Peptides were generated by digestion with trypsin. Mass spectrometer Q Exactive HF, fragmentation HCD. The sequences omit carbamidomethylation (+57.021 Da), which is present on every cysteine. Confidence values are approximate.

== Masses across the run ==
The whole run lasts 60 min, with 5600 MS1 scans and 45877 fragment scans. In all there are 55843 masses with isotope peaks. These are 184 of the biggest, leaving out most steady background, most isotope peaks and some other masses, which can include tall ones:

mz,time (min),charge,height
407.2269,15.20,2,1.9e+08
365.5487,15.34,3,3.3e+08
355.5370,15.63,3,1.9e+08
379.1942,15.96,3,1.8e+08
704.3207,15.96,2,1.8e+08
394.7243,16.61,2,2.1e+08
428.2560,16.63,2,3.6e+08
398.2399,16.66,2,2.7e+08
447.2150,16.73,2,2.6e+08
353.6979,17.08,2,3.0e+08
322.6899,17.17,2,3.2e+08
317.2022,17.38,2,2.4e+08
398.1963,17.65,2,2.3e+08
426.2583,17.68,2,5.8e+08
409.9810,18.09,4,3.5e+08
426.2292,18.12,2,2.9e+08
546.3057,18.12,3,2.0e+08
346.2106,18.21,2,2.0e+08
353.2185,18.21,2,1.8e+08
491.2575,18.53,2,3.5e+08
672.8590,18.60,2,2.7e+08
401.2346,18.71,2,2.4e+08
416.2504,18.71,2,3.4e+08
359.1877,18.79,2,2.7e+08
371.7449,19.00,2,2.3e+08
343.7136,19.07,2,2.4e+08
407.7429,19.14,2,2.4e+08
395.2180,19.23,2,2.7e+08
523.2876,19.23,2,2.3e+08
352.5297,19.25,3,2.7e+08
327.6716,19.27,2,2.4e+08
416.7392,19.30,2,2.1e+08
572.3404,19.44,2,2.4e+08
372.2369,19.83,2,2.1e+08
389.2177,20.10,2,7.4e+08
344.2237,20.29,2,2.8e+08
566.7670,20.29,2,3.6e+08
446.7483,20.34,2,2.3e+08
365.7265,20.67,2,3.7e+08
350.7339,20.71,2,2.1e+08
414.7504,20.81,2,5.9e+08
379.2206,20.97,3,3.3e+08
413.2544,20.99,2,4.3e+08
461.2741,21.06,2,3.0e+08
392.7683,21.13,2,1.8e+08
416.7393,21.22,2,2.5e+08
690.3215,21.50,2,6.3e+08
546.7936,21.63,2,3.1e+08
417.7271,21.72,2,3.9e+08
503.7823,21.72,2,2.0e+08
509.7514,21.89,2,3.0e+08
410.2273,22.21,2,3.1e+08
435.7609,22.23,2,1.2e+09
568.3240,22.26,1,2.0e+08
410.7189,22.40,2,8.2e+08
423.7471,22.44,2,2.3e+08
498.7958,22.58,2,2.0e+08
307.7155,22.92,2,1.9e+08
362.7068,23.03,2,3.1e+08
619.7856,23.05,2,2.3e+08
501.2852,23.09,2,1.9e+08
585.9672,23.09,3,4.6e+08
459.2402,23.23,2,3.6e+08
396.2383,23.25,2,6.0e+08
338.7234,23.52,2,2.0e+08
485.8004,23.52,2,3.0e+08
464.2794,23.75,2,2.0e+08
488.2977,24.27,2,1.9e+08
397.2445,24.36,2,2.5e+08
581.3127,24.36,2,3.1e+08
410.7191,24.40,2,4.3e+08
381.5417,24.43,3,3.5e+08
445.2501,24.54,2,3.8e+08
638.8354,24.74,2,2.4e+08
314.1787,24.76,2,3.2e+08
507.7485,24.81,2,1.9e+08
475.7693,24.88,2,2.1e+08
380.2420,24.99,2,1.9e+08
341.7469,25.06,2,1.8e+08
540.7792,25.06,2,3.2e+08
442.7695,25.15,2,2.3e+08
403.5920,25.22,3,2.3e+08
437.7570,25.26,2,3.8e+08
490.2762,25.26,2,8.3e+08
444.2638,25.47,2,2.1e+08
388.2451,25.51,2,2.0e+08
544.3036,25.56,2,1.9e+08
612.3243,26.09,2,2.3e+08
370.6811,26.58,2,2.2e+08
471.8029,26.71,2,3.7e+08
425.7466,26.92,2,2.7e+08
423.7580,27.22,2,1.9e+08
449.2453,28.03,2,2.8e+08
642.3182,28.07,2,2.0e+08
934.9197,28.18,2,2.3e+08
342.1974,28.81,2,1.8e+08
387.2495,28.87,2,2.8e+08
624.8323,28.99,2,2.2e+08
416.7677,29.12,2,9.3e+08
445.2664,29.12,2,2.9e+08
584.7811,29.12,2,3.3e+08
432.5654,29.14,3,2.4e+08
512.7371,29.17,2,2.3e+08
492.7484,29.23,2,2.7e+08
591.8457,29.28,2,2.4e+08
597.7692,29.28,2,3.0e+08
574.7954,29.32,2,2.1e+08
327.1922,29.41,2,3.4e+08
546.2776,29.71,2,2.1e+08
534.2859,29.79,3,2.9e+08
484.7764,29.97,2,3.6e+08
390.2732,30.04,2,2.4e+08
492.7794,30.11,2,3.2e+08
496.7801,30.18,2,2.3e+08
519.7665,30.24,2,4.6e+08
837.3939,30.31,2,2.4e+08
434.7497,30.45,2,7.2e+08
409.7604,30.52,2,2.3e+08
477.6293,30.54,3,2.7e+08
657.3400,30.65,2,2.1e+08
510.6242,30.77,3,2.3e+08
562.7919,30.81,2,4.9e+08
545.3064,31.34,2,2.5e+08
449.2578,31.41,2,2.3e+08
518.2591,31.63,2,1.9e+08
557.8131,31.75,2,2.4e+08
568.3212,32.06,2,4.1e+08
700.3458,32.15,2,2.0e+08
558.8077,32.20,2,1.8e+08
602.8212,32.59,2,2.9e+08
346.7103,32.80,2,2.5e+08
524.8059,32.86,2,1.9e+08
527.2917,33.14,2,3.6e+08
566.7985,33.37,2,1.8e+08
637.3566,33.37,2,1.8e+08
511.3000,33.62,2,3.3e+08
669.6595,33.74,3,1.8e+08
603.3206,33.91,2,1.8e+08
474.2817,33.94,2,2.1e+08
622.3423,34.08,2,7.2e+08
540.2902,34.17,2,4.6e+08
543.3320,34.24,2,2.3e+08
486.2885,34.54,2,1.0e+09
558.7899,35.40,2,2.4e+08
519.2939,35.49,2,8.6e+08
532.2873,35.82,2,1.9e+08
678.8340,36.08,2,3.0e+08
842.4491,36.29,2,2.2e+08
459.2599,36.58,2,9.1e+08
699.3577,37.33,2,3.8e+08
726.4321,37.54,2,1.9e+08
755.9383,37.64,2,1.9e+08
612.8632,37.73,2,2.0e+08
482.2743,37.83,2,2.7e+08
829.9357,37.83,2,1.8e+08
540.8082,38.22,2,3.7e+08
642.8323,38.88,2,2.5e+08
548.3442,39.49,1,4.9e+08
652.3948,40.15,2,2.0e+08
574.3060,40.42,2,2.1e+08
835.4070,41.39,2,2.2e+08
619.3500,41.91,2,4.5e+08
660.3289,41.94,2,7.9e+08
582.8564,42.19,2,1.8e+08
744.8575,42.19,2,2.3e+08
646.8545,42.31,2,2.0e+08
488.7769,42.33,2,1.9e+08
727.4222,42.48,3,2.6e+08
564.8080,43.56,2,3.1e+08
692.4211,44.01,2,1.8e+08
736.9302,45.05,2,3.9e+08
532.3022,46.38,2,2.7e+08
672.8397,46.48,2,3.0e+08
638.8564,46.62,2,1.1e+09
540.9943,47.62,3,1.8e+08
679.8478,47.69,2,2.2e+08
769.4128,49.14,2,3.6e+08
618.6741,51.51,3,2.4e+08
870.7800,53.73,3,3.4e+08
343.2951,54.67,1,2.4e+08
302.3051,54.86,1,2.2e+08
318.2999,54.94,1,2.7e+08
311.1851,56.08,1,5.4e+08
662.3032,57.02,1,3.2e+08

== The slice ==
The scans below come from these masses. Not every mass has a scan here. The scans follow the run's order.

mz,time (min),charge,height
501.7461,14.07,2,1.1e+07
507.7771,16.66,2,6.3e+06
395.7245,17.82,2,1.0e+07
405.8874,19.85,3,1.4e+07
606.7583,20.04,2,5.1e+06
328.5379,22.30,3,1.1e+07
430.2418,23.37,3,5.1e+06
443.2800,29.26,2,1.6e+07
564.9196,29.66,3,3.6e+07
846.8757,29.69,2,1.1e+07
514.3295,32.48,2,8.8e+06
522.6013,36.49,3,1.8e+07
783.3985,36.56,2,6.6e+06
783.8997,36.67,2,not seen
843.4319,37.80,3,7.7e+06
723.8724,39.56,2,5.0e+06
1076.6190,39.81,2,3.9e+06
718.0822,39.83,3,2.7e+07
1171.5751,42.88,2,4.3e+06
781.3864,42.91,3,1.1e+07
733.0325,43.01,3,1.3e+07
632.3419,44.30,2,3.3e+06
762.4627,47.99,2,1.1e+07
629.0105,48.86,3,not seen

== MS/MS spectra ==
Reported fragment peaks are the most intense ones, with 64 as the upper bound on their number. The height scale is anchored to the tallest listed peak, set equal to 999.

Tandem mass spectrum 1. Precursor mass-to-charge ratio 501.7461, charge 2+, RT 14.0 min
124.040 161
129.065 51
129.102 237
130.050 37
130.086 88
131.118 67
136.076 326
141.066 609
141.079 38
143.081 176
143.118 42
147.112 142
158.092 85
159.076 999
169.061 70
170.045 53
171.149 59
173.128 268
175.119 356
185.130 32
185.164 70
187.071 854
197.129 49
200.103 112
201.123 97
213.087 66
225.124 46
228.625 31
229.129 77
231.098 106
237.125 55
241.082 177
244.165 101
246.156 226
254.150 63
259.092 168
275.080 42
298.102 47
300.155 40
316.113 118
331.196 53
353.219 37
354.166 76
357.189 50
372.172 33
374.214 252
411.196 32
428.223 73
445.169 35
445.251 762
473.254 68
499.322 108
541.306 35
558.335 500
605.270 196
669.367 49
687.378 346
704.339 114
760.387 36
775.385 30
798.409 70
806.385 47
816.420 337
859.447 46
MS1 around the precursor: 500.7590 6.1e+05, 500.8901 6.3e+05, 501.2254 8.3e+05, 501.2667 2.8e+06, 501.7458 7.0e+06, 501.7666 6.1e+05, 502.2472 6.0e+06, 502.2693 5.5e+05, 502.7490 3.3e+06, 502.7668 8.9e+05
Peptide: GEEELAQAR, probability 99%
Explained peaks: a2+ = 159.076; b2+ = 187.071; y4+ = 445.251; y5+ = 558.335; y1+ = 175.119; y6+ = 687.378; y7+ = 816.420; y3+ = 374.214; y2+ = 246.156; int(EE-H2O) = 241.082; int(EE) = 259.092; b3+ = 316.113; int(AQ) = 200.103; int(EE-CO) = 231.098; y1-NH3+ = 158.092; y2-NH3+ = 229.129; y4-NH3+ = 428.223; y7-H2O+ = 798.409; b2-H2O+ = 169.061; y3-NH3+ = 357.189; y6-H2O+ = 669.367; b3-H2O+ = 298.102; y5-NH3+ = 541.306; int(LA) = 185.130

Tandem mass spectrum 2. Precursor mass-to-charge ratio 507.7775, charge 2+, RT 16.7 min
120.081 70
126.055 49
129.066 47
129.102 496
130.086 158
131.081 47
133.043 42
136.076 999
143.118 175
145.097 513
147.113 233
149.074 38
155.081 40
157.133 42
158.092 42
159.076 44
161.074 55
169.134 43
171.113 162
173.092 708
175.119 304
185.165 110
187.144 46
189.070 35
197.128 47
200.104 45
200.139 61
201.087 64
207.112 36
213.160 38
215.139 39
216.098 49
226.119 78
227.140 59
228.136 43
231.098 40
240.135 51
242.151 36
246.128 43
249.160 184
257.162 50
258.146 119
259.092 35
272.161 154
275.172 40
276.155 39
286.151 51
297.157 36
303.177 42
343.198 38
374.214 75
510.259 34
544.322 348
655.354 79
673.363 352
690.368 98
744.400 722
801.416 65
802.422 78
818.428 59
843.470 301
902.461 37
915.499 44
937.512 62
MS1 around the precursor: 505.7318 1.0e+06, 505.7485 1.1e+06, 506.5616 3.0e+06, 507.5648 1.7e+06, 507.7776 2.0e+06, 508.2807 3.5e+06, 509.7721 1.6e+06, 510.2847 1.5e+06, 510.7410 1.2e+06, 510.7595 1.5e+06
Peptide: VPQATELEK, probability 90%
Explained peaks: y1-H2O+ = 129.102; y1+ = 147.113; y1-NH3+ = 130.086; y2-H2O+ = 258.146; y6+ = 690.368; y7+ = 818.428; b2+ = 197.128; a2+ = 169.134; y2+ = 276.155

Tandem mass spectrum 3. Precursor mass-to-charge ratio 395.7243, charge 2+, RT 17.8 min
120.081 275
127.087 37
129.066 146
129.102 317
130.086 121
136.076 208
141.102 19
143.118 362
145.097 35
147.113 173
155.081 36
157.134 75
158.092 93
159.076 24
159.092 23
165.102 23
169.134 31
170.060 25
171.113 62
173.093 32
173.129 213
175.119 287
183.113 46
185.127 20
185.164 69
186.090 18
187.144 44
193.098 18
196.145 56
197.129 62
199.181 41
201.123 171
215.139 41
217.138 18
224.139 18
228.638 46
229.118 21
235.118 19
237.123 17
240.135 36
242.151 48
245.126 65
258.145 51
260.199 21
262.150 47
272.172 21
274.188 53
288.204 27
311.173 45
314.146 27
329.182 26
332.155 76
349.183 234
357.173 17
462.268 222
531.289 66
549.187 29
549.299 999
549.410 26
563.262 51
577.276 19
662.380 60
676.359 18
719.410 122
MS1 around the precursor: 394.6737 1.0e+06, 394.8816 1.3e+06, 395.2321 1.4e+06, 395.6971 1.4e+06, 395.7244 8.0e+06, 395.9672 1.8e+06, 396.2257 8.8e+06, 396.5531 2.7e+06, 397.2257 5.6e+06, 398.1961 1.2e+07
Peptide: AGISLSSR, probability 98%
Explained peaks: y5+ = 549.299; int(GI-CO) = 143.118; y1+ = 175.119; y3+ = 349.183; y4+ = 462.268; int(IS-CO) = 173.129; int(IS) = 201.123; b2+ = 129.066; y7+ = 719.410; y1-NH3+ = 158.092; y3-NH3+ = 332.155; y5-H2O+ = 531.289; y2-NH3+ = 245.126; int(GI) = 171.113; y6+ = 662.380; int(GIS) = 258.145; b3+ = 242.151; y2+ = 262.150; int(IS-H2O) = 183.113; b4-H2O+ = 311.173; int(GIS-H2O) = 240.135; b4+ = 329.182; b3-H2O+ = 224.139

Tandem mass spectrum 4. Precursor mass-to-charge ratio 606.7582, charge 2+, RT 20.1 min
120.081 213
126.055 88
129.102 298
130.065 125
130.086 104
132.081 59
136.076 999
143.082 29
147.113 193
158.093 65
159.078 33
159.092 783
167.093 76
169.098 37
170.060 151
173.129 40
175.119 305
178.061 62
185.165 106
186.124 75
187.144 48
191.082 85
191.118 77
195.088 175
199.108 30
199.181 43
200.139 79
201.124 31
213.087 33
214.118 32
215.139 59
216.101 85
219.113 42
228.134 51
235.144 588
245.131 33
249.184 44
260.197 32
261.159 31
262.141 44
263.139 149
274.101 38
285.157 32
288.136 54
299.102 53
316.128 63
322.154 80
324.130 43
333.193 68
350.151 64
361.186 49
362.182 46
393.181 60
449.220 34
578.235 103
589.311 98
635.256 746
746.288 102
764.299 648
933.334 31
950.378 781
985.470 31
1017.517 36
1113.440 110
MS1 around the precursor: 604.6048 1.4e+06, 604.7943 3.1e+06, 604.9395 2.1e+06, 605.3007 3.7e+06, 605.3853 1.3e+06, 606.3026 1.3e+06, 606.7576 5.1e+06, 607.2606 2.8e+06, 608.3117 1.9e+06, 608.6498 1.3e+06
Peptide: VYWEGGCGER, probability 99%
Explained peaks: Y immonium = 136.076; W immonium = 159.092; y8+ = 950.378; y6+ = 635.256; y7+ = 764.299; a2+ = 235.144; y1+ = 175.119; b2+ = 263.139; y9+ = 1113.440; y5+ = 578.235; y7-H2O+ = 746.288; int(YW-CO) = 322.154; y1-NH3+ = 158.093; int(YW) = 350.151; int(WE) = 316.128; int(WE-CO) = 288.136; y3+ = 361.186; b3+ = 449.220; b2-H2O+ = 245.131

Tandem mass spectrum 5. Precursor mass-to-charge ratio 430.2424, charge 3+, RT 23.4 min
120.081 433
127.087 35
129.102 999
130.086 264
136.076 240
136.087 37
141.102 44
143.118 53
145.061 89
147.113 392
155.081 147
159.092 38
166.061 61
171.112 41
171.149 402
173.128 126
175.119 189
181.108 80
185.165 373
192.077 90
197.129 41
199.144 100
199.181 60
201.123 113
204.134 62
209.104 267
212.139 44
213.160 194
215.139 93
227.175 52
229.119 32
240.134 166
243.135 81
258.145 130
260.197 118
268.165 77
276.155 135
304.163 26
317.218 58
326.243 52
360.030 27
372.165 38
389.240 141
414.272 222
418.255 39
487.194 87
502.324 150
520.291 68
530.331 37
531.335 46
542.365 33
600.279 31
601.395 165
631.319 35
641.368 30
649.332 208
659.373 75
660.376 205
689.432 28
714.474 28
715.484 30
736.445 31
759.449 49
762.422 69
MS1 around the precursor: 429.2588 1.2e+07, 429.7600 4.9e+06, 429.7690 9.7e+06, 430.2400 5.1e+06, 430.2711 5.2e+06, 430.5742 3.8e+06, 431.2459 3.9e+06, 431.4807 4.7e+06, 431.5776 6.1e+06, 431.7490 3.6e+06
Peptide: AHYDIFKPGLK, probability 90%
Explained peaks: y1-H2O+ = 129.102; F immonium = 120.081; y1+ = 147.113; b2+ = 209.104; y1-NH3+ = 130.086; Y immonium = 136.076; y4+ = 414.272; y2+ = 260.197; b4+ = 487.194; a2+ = 181.108; int(PGL) = 268.165; y3+ = 317.218; b3+ = 372.165; y5+ = 542.365; b5+ = 600.279; y6+ = 689.432

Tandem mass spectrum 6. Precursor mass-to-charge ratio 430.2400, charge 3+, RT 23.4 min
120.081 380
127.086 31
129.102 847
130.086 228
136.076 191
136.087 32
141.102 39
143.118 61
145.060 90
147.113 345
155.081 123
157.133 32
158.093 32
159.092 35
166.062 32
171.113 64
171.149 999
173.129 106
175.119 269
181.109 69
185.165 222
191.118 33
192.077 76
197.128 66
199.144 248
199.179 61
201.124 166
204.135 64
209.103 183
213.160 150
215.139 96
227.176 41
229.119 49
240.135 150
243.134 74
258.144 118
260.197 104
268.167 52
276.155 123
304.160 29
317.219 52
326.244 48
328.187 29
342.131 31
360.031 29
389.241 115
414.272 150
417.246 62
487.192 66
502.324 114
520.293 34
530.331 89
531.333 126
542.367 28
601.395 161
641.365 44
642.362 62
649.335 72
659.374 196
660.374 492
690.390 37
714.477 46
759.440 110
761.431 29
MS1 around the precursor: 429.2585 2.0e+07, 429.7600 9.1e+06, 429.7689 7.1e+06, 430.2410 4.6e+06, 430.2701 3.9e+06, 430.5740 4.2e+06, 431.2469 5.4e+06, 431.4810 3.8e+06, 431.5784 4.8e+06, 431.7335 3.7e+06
The same precursor as scan 5 and at about the same time. Shared peaks include that scan's b2+, b4+, y1+, y2+, y3+, y4+ and y5+.
Peptide: AHYDIFKPGLK, probability 99%
Explained peaks: y1-H2O+ = 129.102; F immonium = 120.081; y1+ = 147.113; y1-NH3+ = 130.086; Y immonium = 136.076; b2+ = 209.103; y4+ = 414.272; y2+ = 260.197; a2+ = 181.109; b4+ = 487.192; int(PGL) = 268.167; y3+ = 317.219; y5+ = 542.367

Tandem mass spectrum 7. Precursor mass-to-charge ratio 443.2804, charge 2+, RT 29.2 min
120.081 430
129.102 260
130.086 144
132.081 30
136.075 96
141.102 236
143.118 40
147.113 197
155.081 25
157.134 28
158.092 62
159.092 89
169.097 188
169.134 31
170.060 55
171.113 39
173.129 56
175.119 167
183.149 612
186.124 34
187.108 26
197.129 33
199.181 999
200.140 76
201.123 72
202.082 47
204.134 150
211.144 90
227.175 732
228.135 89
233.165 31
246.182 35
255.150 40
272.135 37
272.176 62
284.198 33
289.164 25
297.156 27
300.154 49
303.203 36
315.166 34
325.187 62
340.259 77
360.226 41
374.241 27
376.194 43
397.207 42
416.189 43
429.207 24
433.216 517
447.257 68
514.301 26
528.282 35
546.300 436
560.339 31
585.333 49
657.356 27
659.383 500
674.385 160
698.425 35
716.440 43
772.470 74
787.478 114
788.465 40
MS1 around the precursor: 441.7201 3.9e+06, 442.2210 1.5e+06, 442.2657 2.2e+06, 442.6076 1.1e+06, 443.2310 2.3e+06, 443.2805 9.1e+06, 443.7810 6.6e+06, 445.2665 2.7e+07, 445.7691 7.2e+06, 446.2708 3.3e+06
Peptide: LLLLGSGGR, probability 90% or ILLLGSGGR, probability 5%
Mass alone cannot separate the I and L versions.
Explained peaks for the leading candidate: a2+ = 199.181; b2+ = 227.175; y5+ = 433.216; y7+ = 659.383; y6+ = 546.300; y1+ = 175.119; b3+ = 340.259; y8+ = 772.470; y1-NH3+ = 158.092; int(GSG) = 202.082; y4+ = 376.194; y5-NH3+ = 416.189; int(LG-CO) = 143.118; int(LG) = 171.113; y3-NH3+ = 272.135; int(LGSG) = 315.166; int(LLG) = 284.198; y3+ = 289.164

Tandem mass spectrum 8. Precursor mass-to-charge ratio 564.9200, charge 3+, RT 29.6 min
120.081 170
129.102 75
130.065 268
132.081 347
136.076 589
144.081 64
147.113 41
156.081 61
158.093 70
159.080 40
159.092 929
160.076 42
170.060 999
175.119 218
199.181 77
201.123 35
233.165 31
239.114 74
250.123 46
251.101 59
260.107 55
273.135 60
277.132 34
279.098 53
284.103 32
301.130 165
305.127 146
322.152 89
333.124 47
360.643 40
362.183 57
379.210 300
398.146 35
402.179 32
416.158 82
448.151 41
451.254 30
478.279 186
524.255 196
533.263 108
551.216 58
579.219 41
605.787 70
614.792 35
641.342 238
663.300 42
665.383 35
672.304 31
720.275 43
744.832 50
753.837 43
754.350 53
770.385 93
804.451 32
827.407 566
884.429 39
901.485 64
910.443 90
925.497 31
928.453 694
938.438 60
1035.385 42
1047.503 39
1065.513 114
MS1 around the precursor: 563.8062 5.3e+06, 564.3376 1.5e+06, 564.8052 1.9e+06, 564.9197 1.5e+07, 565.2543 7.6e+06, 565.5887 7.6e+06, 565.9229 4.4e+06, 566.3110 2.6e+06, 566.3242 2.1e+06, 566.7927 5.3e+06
Peptide: WYDYHTGEYVGFR, probability 99%
Explained peaks: W immonium = 159.092; y8+ = 928.453; Y immonium = 136.076; y7+ = 827.407; y3+ = 379.210; y5+ = 641.342; y1+ = 175.119; y9-H2O++ = 524.255; y4+ = 478.279; F immonium = 120.081; int(YH) = 301.130; y9+ = 1065.513; y9++ = 533.263; y6+ = 770.385; y8-H2O+ = 910.443; a2+ = 322.152; int(DYH) = 416.158; int(HT) = 239.114; y10-H2O++ = 605.787; y1-NH3+ = 158.093; int(YH-CO) = 273.135; int(YD-CO) = 251.101; y3-NH3+ = 362.183; int(YD) = 279.098; y12-H2O++ = 744.832; y12++ = 753.837; y11-H2O++ = 663.300; int(YDYH) = 579.219; y9-H2O+ = 1047.503; y10++ = 614.792; int(YHT) = 402.179; y11++ = 672.304

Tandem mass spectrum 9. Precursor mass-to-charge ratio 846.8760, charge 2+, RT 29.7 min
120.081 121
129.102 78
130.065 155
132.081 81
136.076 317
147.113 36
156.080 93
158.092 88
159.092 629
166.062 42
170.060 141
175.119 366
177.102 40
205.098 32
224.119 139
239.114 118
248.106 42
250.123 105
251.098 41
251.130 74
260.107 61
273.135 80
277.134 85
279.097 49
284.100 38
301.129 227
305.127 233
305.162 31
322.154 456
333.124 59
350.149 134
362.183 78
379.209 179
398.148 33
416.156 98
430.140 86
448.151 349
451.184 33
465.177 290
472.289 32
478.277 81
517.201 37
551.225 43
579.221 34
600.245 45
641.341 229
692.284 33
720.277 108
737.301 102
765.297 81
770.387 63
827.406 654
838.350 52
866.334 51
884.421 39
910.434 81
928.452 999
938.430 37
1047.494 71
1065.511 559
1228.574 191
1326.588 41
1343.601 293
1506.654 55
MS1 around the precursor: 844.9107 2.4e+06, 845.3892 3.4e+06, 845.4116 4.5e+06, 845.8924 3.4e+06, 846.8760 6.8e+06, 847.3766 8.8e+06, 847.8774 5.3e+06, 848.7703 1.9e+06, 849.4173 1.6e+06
The same neutral mass as scan 8, in a different charge state and at about the same time. Shared peaks include that scan's y1+, y3+, y4+, y5+, y6+, y7+, y8+ and y9+.
Peptide: WYDYHTGEYVGFR, probability 99%
Explained peaks: y8+ = 928.452; y7+ = 827.406; W immonium = 159.092; y9+ = 1065.511; a2+ = 322.154; y1+ = 175.119; Y immonium = 136.076; y11+ = 1343.601; b3+ = 465.177; y5+ = 641.341; int(YH) = 301.129; y10+ = 1228.574; y3+ = 379.209; b2+ = 350.149; F immonium = 120.081; int(HT) = 239.114; a5+ = 737.301; int(DYH) = 416.156; y1-NH3+ = 158.092; b5+ = 765.297; y4+ = 478.277; y8-H2O+ = 910.434; int(YH-CO) = 273.135; y3-NH3+ = 362.183; y9-H2O+ = 1047.494; y6+ = 770.387; y12+ = 1506.654; int(YD) = 279.097; int(GF-CO) = 177.102; int(DYHT) = 517.201; int(YDYH) = 579.221; int(TGEY) = 451.184; int(GF) = 205.098; y2-NH3+ = 305.162

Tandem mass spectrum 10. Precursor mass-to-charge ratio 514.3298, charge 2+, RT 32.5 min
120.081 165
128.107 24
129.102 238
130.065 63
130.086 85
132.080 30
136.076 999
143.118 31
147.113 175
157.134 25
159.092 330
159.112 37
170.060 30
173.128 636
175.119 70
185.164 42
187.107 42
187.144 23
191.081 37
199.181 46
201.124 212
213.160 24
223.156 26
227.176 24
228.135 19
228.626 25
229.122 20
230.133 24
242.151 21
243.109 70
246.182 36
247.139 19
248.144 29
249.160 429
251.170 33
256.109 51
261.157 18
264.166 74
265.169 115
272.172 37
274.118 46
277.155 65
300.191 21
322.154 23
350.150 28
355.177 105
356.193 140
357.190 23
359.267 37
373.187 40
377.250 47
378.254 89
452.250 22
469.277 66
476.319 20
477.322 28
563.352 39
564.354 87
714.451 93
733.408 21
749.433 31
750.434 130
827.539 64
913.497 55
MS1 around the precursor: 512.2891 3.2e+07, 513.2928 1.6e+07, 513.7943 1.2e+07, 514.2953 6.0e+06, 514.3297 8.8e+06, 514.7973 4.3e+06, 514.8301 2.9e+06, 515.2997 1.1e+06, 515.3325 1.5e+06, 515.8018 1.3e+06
Peptide: SLINQIIVK, probability 80%
Explained peaks: a2+ = 173.128; y1-H2O+ = 129.102; b2+ = 201.124; y1+ = 147.113; int(INQ) = 356.193; y6+ = 714.451; y1-NH3+ = 130.086; int(LINQ) = 469.277; y7+ = 827.539; y3+ = 359.267; y2+ = 246.182

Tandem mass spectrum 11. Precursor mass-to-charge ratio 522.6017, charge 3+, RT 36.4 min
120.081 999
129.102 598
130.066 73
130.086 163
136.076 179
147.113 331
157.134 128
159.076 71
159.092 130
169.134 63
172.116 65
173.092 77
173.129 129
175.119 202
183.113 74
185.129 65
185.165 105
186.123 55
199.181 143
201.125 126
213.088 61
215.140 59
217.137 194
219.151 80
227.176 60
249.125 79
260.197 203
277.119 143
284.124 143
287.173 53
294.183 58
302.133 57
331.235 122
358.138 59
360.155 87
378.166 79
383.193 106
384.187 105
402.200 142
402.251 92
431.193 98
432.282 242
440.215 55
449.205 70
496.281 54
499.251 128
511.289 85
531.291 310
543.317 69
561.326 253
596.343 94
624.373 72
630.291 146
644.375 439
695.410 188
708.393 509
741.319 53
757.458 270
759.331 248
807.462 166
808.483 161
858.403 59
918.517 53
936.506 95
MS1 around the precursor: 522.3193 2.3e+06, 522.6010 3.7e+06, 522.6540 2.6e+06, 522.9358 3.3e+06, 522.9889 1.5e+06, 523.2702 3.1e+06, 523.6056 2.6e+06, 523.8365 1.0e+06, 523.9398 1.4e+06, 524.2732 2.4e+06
Peptide: TGKDPMEVFETALK, probability 99%
Explained peaks: F immonium = 120.081; y1-H2O+ = 129.102; y6+ = 708.393; y1+ = 147.113; y5+ = 561.326; b7+ = 759.331; y4+ = 432.282; y2+ = 260.197; y7+ = 807.462; y1-NH3+ = 130.086; b6+ = 630.291; int(ETA-H2O) = 284.124; int(FE) = 277.119; b4+ = 402.200; b5+ = 499.251; int(AL-CO) = 157.134; y3+ = 331.235; b4-H2O+ = 384.187; y8+ = 936.506; int(FET-H2O) = 360.155; int(FE-CO) = 249.125; int(FET) = 378.166; int(TA) = 173.092; b2+ = 159.076; int(FETA) = 449.205; y5-H2O+ = 543.317; int(AL) = 185.129; int(DP) = 213.088; b8+ = 858.403; int(ETA) = 302.133; int(GK) = 186.123; b3+ = 287.173; b7-H2O+ = 741.319

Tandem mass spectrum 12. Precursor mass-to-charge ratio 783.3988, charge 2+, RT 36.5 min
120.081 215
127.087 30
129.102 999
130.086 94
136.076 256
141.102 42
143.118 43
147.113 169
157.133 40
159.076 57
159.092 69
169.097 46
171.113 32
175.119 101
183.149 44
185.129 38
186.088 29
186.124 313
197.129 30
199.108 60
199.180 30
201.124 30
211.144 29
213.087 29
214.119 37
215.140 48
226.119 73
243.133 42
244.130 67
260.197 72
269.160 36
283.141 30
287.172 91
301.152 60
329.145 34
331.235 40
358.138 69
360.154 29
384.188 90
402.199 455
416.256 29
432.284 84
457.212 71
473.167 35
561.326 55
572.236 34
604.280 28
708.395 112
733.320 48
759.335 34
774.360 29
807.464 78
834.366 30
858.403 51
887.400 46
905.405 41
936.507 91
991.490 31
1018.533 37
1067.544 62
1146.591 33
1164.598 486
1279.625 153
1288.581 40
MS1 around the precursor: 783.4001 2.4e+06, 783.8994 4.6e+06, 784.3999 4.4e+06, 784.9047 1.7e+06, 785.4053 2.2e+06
The same neutral mass as scan 11, at another charge and at about the same time. Shared peaks include that scan's y1+, y2+, y3+, y4+, y5+, y6+, y7+ and y8+.
Peptide: TGKDPMEVFETALK, probability 99%
Explained peaks: y1-H2O+ = 129.102; y10+ = 1164.598; b4+ = 402.199; int(GK) = 186.124; F immonium = 120.081; y1+ = 147.113; y11+ = 1279.625; y6+ = 708.395; y1-NH3+ = 130.086; b3+ = 287.172; y8+ = 936.507; b4-H2O+ = 384.188; y4+ = 432.284; y7+ = 807.464; y2+ = 260.197; int(PMEV) = 457.212; int(KD) = 244.130; y9+ = 1067.544; int(GKD) = 301.152; b2+ = 159.076; y5+ = 561.326; b8+ = 858.403; int(PMEVFE) = 733.320; int(AL-CO) = 157.133; b12-H2O+ = 1288.581; y3+ = 331.235; int(AL) = 185.129; b3-H2O+ = 269.160; b7+ = 759.335; y10-H2O+ = 1146.591; int(DP) = 213.087; int(PMEVF) = 604.280

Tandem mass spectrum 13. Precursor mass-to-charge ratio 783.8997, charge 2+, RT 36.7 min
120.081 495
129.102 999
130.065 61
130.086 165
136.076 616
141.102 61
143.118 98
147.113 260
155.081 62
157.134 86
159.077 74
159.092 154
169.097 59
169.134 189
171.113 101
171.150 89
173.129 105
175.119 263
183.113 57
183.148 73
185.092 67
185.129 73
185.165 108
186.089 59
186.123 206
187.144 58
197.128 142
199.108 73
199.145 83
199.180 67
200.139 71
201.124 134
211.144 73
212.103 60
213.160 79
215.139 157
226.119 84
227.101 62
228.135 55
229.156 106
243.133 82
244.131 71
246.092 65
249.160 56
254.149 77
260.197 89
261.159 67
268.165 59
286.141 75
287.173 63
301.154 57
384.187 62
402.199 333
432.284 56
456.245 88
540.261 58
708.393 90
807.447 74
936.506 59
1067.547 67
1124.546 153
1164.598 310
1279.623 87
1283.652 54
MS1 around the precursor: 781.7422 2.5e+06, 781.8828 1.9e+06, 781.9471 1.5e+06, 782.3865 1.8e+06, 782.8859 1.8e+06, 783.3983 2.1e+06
Peptide: TGKDPMEVFETALK with an M+1 precursor, probability 99%
Explained peaks: y1-H2O+ = 129.102; F immonium = 120.081; b4+ = 402.199; y10+ = 1164.598; y1+ = 147.113; y1-NH3+ = 130.086; y6+ = 708.393; y2+ = 260.197; y11+ = 1279.623; b2+ = 159.077; y9+ = 1067.547; b3+ = 287.173; b4-H2O+ = 384.187; y8+ = 936.506; y4+ = 432.284

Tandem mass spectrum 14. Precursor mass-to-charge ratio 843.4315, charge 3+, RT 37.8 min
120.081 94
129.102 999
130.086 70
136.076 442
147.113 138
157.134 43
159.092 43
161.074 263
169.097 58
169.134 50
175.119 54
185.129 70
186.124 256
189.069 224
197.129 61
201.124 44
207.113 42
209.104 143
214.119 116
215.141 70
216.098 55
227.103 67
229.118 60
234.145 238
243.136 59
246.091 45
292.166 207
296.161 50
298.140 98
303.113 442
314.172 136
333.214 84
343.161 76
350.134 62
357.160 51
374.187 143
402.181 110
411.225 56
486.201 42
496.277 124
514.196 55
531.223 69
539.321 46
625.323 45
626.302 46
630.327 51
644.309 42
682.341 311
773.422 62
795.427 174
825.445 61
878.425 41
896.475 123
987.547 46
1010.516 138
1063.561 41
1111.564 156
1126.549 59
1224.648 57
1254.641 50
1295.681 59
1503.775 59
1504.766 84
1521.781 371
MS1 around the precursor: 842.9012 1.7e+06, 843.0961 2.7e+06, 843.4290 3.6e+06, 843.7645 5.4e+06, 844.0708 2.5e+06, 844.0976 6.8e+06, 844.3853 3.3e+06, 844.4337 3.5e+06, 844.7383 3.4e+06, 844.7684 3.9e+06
Peptide: GMNVEIAYKPEALTNTLGEYVSK with an M+1 precursor, probability 99%
Explained peaks: y1-H2O+ = 129.102; Y immonium = 136.076; b3+ = 303.113; y14+ = 1521.781; y6+ = 682.341; a2+ = 161.074; int(NV-CO) = 186.124; y2+ = 234.145; b2+ = 189.069; int(YK) = 292.166; y7+ = 795.427; y10+ = 1111.564; a4+ = 374.187; y1+ = 147.113; y9+ = 1010.516; int(EIA) = 314.172; y4+ = 496.277; y8+ = 896.475; int(NV) = 214.119; b4+ = 402.181; int(PEA) = 298.140; y3+ = 333.214; y14-NH3+ = 1504.766; int(NVE) = 343.161; int(IA) = 185.129; y1-NH3+ = 130.086; int(LT) = 215.141; b5+ = 531.223; int(PE) = 227.103; int(GEY) = 350.134; int(LT-H2O) = 197.129; y15++ = 825.445; int(VE) = 229.118; int(EI) = 243.136; y12+ = 1295.681; y14-H2O+ = 1503.775; y11+ = 1224.648; int(PEAL) = 411.225; b5-NH3+ = 514.196; int(TN) = 216.098; int(EIA-H2O) = 296.161; b6-H2O+ = 626.302; int(MN) = 246.091; y5+ = 625.323; int(VE-CO) = 201.124; int(IA-CO) = 157.134; b6+ = 644.309; y19++ = 1063.561

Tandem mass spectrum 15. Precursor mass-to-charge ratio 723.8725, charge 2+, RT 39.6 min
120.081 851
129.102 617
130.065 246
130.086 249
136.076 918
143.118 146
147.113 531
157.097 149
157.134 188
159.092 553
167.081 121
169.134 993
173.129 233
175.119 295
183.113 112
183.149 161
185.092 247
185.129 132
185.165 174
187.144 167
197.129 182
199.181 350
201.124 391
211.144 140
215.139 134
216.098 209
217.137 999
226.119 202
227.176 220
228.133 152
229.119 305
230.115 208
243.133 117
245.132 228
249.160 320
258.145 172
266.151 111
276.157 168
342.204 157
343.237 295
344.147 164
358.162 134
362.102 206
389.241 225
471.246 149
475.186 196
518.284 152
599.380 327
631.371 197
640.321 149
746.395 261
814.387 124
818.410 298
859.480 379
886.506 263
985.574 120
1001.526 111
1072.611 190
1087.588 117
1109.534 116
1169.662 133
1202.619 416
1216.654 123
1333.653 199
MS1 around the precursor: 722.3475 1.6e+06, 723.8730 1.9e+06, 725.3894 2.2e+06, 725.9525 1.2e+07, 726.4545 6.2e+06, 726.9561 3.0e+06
Peptide: IMDDIIDLELEK, probability 99%
Explained peaks: a2+ = 217.137; y1-H2O+ = 129.102; y1+ = 147.113; y10+ = 1202.619; y7+ = 859.480; y6+ = 746.395; y1-NH3+ = 130.086; b2+ = 245.132; y3+ = 389.241; int(MDD) = 362.102; y11+ = 1333.653; y5+ = 631.371; b4+ = 475.186; y2-H2O+ = 258.145; y2+ = 276.157; int(DDI) = 344.147; int(DII) = 342.204; y4+ = 518.284; int(IDLE) = 471.246; int(DLE) = 358.162; y9+ = 1087.588

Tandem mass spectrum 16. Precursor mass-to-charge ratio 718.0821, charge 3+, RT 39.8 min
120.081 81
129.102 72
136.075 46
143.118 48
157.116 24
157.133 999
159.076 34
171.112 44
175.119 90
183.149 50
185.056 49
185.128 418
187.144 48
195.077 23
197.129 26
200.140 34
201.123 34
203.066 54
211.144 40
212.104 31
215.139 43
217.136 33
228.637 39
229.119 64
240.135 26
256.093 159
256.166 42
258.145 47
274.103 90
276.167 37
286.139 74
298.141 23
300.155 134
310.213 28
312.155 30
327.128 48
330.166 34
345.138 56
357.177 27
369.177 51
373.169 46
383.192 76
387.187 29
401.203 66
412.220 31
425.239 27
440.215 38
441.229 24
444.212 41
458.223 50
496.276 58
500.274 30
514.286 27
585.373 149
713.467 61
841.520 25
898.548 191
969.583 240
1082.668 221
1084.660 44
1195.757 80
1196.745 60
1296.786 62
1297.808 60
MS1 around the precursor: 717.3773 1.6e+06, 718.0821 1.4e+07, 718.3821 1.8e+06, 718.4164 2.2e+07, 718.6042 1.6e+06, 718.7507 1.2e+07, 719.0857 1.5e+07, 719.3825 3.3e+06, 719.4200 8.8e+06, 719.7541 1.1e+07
Peptide: ALDSAVADLTIIAGQKPVLTR, probability 99%
Explained peaks: a2+ = 157.133; b2+ = 185.128; y9+ = 969.583; y10+ = 1082.668; y8+ = 898.548; int(DSA-H2O) = 256.093; y5+ = 585.373; b3+ = 300.155; y1+ = 175.119; int(DSA) = 274.103; y11+ = 1195.757; int(VAD) = 286.139; int(ADLT) = 401.203; int(LD) = 229.119; y6+ = 713.467; int(DS) = 203.066; b4-H2O+ = 369.177; b5+ = 458.223; int(DS-H2O) = 185.056; int(AV-CO) = 143.118; int(LT-CO) = 187.144; int(SAV) = 258.145; int(DSAV) = 373.169; int(AV) = 171.112; int(LT) = 215.139; b5-H2O+ = 440.215; y2+ = 276.167; int(LD-CO) = 201.123; int(SA) = 159.076; int(DLT) = 330.166; int(DLT-H2O) = 312.155; b4+ = 387.187; int(PVL) = 310.213; int(AVAD) = 357.177; int(SAV-H2O) = 240.135; int(PV) = 197.129; y7+ = 841.520

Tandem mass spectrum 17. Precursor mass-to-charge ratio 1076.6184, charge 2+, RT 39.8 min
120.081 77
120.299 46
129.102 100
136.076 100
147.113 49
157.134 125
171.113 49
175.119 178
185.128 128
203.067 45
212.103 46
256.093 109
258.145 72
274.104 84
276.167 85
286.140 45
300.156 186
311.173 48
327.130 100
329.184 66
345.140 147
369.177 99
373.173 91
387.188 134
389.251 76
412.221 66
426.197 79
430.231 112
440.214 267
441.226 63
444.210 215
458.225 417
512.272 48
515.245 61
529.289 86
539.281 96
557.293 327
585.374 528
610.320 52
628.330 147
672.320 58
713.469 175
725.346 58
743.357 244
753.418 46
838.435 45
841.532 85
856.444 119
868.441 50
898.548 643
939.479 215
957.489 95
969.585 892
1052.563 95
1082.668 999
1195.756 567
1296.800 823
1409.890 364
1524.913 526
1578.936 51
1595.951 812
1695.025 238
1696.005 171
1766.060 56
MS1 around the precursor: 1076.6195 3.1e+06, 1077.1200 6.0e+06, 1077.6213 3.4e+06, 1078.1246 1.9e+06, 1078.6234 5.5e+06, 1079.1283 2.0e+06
Same neutral mass as scan 16, at another charge and at about the same time. Recurring here: that scan's y2+, y5+, y6+, y7+, y8+, y9+, y10+ and y11+.
Peptide: ALDSAVADLTIIAGQKPVLTR, probability 99%
Explained peaks: y10+ = 1082.668; y9+ = 969.585; y12+ = 1296.800; y15+ = 1595.951; y8+ = 898.548; y11+ = 1195.756; y5+ = 585.374; y14+ = 1524.913; b5+ = 458.225; y13+ = 1409.890; b6+ = 557.293; b5-H2O+ = 440.214; b8+ = 743.357; y16+ = 1695.025; b10-H2O+ = 939.479; b3+ = 300.156; y1+ = 175.119; y6+ = 713.469; b7+ = 628.330; b4+ = 387.188; b2+ = 185.128; a2+ = 157.134; b9+ = 856.444; a5+ = 430.231; int(DSA-H2O) = 256.093; b4-H2O+ = 369.177; b6-H2O+ = 539.281; b11-H2O+ = 1052.563; b10+ = 957.489; int(DSAV) = 373.173; y2+ = 276.167; y7+ = 841.532; int(DSA) = 274.104; y3+ = 389.251; int(SAV) = 258.145; int(SAVA) = 329.184; b8-H2O+ = 725.346; y17+ = 1766.060; b7-H2O+ = 610.320; y15-NH3+ = 1578.936; int(AV) = 171.113; int(DS) = 203.067; b9-H2O+ = 838.435; int(VAD) = 286.140

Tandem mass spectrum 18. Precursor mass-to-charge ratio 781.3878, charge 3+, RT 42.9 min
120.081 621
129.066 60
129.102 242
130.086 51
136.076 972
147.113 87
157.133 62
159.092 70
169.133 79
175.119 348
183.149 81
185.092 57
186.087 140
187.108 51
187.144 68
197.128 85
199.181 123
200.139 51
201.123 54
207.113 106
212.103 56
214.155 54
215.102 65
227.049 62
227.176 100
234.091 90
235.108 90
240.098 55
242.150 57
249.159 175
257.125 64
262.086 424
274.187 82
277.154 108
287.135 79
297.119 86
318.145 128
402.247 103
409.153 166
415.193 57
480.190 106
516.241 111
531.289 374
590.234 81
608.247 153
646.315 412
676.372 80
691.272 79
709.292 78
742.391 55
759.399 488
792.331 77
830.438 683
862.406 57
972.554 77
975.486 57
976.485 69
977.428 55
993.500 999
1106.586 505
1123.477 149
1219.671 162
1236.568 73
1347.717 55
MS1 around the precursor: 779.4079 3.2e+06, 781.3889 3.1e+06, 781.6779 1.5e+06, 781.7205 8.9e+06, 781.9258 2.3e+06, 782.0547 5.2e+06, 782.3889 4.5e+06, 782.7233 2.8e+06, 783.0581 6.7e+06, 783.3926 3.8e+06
Peptide: TCFAGATTGQQLLYALDEQVR, probability 99%
Explained peaks: y8+ = 993.500; Y immonium = 136.076; y7+ = 830.438; F immonium = 120.081; y9+ = 1106.586; y6+ = 759.399; b2+ = 262.086; y5+ = 646.315; y4+ = 531.289; y1+ = 175.119; int(LY-CO) = 249.159; b3+ = 409.153; y10+ = 1219.671; b6+ = 608.247; b11+ = 1123.477; int(GQ) = 186.087; int(LL-CO) = 199.181; int(LY) = 277.154; int(YA-CO) = 207.113; b4+ = 480.190; y3+ = 402.247; int(LL) = 227.176; a2+ = 234.091; int(YA) = 235.108; y2+ = 274.187; b6-H2O+ = 590.234; int(TGQ) = 287.135; b7+ = 709.292; b8-H2O+ = 792.331; b12+ = 1236.568; y8-H2O+ M+1 = 976.485; int(QQ) = 257.125; int(AG) = 129.066; y8-H2O+ = 975.486; int(TGQQ) = 415.193; int(QL) = 242.150; y11+ = 1347.717; int(QL-CO) = 214.155

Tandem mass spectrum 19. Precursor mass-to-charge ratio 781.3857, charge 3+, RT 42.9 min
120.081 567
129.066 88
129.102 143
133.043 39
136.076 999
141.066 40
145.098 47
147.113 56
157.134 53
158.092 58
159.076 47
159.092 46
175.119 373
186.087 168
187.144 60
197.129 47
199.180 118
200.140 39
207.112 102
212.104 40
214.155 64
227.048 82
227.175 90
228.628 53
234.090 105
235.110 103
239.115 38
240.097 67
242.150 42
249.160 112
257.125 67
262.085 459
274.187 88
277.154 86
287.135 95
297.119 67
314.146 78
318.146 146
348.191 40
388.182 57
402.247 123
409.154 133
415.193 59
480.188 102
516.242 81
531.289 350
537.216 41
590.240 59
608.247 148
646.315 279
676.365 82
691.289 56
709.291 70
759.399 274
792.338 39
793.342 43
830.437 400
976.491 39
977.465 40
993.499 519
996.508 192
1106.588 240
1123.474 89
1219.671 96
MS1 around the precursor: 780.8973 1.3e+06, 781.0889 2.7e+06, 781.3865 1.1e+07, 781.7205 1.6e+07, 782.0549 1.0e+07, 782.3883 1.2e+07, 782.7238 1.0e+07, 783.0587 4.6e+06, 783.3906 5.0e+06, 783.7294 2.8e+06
The same precursor as scan 18 and at about the same time. Shared peaks include scan 18's y3+, y4+, y5+, y6+, y7+, y8+, y9+ and y10+.
Peptide: TCFAGATTGQQLLYALDEQVR, probability 99%
Explained peaks: Y immonium = 136.076; F immonium = 120.081; y8+ = 993.499; b2+ = 262.085; y7+ = 830.437; y1+ = 175.119; y4+ = 531.289; y5+ = 646.315; y6+ = 759.399; y9+ = 1106.588; int(GQ) = 186.087; b6+ = 608.247; b3+ = 409.154; y3+ = 402.247; int(LL-CO) = 199.180; int(LY-CO) = 249.160; a2+ = 234.090; int(YA) = 235.110; b4+ = 480.188; int(YA-CO) = 207.112; y10+ = 1219.671; int(TGQ) = 287.135; int(LL) = 227.175; b11+ = 1123.474; int(AG) = 129.066; y2+ = 274.187; int(LY) = 277.154; int(GQQ) = 314.146; b7+ = 709.291; int(QQ) = 257.125; int(QL-CO) = 214.155; int(TGQQ) = 415.193; b6-H2O+ = 590.240; y1-NH3+ = 158.092; int(TTGQ) = 388.182; b7-H2O+ = 691.289; int(TG) = 159.076; int(QL) = 242.150; b5+ = 537.216; int(TG-H2O) = 141.066; int(LYA) = 348.191; C(cam) immonium = 133.043; b8-H2O+ = 792.338

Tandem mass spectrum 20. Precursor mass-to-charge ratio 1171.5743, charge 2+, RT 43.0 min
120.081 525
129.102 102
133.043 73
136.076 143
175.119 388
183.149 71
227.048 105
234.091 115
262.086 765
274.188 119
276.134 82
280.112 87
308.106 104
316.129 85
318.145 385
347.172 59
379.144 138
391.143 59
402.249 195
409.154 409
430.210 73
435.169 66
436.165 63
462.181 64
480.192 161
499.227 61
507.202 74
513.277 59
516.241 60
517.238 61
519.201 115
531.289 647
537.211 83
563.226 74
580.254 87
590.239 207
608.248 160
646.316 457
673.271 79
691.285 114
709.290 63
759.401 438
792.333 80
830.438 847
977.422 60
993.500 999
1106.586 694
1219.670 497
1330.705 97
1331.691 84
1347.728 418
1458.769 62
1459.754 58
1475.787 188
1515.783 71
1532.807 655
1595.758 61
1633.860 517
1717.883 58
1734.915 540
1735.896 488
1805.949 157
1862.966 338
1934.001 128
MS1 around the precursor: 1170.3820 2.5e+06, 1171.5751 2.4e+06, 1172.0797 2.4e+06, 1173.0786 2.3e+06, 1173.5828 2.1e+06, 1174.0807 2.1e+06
Same neutral mass as scan 19, in a different charge state and at about the same time. Recurring here: scan 19's y3+, y4+, y5+, y6+, y7+, y8+, y9+ and y10+.
Peptide: TCFAGATTGQQLLYALDEQVR, probability 99%
Explained peaks: y8+ = 993.500; y7+ = 830.438; b2+ = 262.086; y9+ = 1106.586; y13+ = 1532.807; y4+ = 531.289; y15+ = 1734.915; F immonium = 120.081; y14+ = 1633.860; y10+ = 1219.670; y5+ = 646.316; y6+ = 759.401; y11+ = 1347.728; b3+ = 409.154; y1+ = 175.119; y17+ = 1862.966; b6-H2O+ = 590.239; y3+ = 402.249; y12+ = 1475.787; b4+ = 480.192; b6+ = 608.248; y16+ = 1805.949; Y immonium = 136.076; int(CFA) = 379.144; y18+ = 1934.001; y2+ = 274.188; b5-H2O+ = 519.201; a2+ = 234.091; b7-H2O+ = 691.285; int(CF) = 308.106; y11-NH3+ = 1330.705; a6+ = 580.254; int(CF-CO) = 280.112; b5+ = 537.211; int(FAG) = 276.134; b8-H2O+ = 792.333; C(cam) immonium = 133.043; y13-NH3+ = 1515.783; b4-H2O+ = 462.181; int(CFAG) = 436.165; y12-NH3+ = 1458.769; b10-H2O+ = 977.422; b3-H2O+ = 391.143; int(FAGA) = 347.172; y4-H2O+ = 513.277; y15-NH3+ = 1717.883

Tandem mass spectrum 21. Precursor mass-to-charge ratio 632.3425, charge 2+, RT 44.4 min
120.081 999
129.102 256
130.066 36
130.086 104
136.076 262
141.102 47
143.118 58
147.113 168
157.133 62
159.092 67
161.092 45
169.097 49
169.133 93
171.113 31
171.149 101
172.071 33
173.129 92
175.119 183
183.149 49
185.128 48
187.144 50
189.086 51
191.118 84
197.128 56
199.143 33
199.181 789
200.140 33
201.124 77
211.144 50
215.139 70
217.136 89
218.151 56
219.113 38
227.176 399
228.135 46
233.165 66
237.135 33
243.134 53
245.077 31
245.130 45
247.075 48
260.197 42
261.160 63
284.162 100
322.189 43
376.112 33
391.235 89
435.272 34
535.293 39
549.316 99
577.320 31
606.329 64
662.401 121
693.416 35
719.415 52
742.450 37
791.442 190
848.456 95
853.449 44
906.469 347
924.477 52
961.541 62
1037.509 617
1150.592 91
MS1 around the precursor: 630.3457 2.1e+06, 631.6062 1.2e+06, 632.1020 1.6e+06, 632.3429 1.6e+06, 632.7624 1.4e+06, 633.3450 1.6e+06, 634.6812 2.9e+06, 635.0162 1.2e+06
Peptide: LLMDELNLFR, probability 99%
Explained peaks: F immonium = 120.081; a2+ = 199.181; y8+ = 1037.509; b2+ = 227.176; y7+ = 906.469; y6+ = 791.442; y1+ = 175.119; y5+ = 662.401; y4+ = 549.316; y9+ = 1150.592; int(LM-CO) = 217.136; int(EL-CO) = 215.139; int(LF-CO) = 233.165; int(LF) = 261.160; int(EL) = 243.134; int(MD) = 247.075; int(LN) = 228.135; int(LM) = 245.130; y2+ = 322.189; y3+ = 435.272; int(LN-CO) = 200.140; int(DE) = 245.077

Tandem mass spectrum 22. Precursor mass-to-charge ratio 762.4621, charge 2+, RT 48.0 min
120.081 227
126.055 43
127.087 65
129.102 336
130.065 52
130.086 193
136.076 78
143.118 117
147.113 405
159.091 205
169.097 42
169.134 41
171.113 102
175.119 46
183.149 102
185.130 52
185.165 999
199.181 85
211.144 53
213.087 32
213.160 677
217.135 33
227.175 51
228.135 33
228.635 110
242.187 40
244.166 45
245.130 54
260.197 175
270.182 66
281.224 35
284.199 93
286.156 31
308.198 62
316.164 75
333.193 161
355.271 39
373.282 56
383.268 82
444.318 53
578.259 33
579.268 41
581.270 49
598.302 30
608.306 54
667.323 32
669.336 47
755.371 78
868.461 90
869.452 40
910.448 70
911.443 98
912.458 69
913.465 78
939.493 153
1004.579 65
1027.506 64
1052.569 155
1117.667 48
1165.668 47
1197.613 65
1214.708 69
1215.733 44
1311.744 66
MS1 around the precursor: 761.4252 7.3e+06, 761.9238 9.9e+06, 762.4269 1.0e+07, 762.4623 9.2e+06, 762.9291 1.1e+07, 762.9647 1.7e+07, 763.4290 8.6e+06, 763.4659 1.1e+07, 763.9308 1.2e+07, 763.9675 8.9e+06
Peptide: VIPPLGNEFIALLK, probability 99%
Explained peaks: a2+ = 185.165; b2+ = 213.160; y1+ = 147.113; y1-H2O+ = 129.102; F immonium = 120.081; y1-NH3+ = 130.086; y2+ = 260.197; int(LG-CO) = 143.118; int(IP-CO) = 183.149; int(LG) = 171.113; int(LL-CO) = 199.181; y11+ = 1214.708; y9+ = 1004.579; int(IPP) = 308.198; y3+ = 373.282; int(PPLGNE) = 608.306; int(IP) = 211.144; y4+ = 444.318; int(IA) = 185.130; int(LL) = 227.175; y10+ = 1117.667; y2-H2O+ = 242.187; y3-H2O+ = 355.271

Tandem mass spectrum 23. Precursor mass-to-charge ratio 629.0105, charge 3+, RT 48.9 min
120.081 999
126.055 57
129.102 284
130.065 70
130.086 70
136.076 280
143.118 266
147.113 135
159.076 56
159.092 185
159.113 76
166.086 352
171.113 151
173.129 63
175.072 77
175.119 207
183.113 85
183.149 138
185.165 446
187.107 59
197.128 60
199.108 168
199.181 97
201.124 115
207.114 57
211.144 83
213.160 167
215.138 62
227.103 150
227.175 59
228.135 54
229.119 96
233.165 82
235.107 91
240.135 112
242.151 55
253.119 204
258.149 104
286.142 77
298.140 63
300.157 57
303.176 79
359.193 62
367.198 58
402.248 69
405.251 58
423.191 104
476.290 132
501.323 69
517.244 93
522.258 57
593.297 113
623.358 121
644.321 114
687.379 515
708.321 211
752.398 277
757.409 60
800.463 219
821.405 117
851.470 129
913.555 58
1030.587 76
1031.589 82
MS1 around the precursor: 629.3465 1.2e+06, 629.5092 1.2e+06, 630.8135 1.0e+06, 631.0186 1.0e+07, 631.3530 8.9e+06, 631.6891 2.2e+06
Peptide: MSQVAPSLSALIGEVVGAR, probability 90%
Explained peaks: y7+ = 687.379; y8+ = 800.463; y1+ = 175.119; b5+ = 517.244; y3+ = 303.176; y4+ = 402.248; y5+ = 501.323; y9+ = 913.555
Probably co-isolated: LVPPPLEFAVLDAVM(+15.99)EK (3+), giving y1+ = 147.113; b2+ = 213.160; y3+ = 423.191; y4+ = 522.258; y5+ = 593.297; y6+ = 708.321; y7+ = 821.405

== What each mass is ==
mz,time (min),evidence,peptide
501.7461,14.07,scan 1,GEEELAQAR
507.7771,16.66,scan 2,VPQATELEK
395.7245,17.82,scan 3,AGISLSSR
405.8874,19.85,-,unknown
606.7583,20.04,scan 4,VYWEGGCGER
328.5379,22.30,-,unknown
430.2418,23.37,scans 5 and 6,AHYDIFKPGLK
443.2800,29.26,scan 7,LLLLGSGGR
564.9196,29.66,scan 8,WYDYHTGEYVGFR
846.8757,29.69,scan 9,WYDYHTGEYVGFR
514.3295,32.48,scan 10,SLINQIIVK (uncertain)
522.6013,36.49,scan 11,TGKDPMEVFETALK
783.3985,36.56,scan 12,TGKDPMEVFETALK
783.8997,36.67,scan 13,TGKDPMEVFETALK with an M+1 precursor
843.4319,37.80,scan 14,GMNVEIAYKPEALTNTLGEYVSK with an M+1 precursor
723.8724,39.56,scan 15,IMDDIIDLELEK
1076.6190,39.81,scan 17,ALDSAVADLTIIAGQKPVLTR
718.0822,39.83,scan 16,ALDSAVADLTIIAGQKPVLTR
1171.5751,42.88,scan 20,TCFAGATTGQQLLYALDEQVR
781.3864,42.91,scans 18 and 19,TCFAGATTGQQLLYALDEQVR
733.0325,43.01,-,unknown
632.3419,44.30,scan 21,LLMDELNLFR
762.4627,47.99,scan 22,VIPPLGNEFIALLK
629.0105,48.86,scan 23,MSQVAPSLSALIGEVVGAR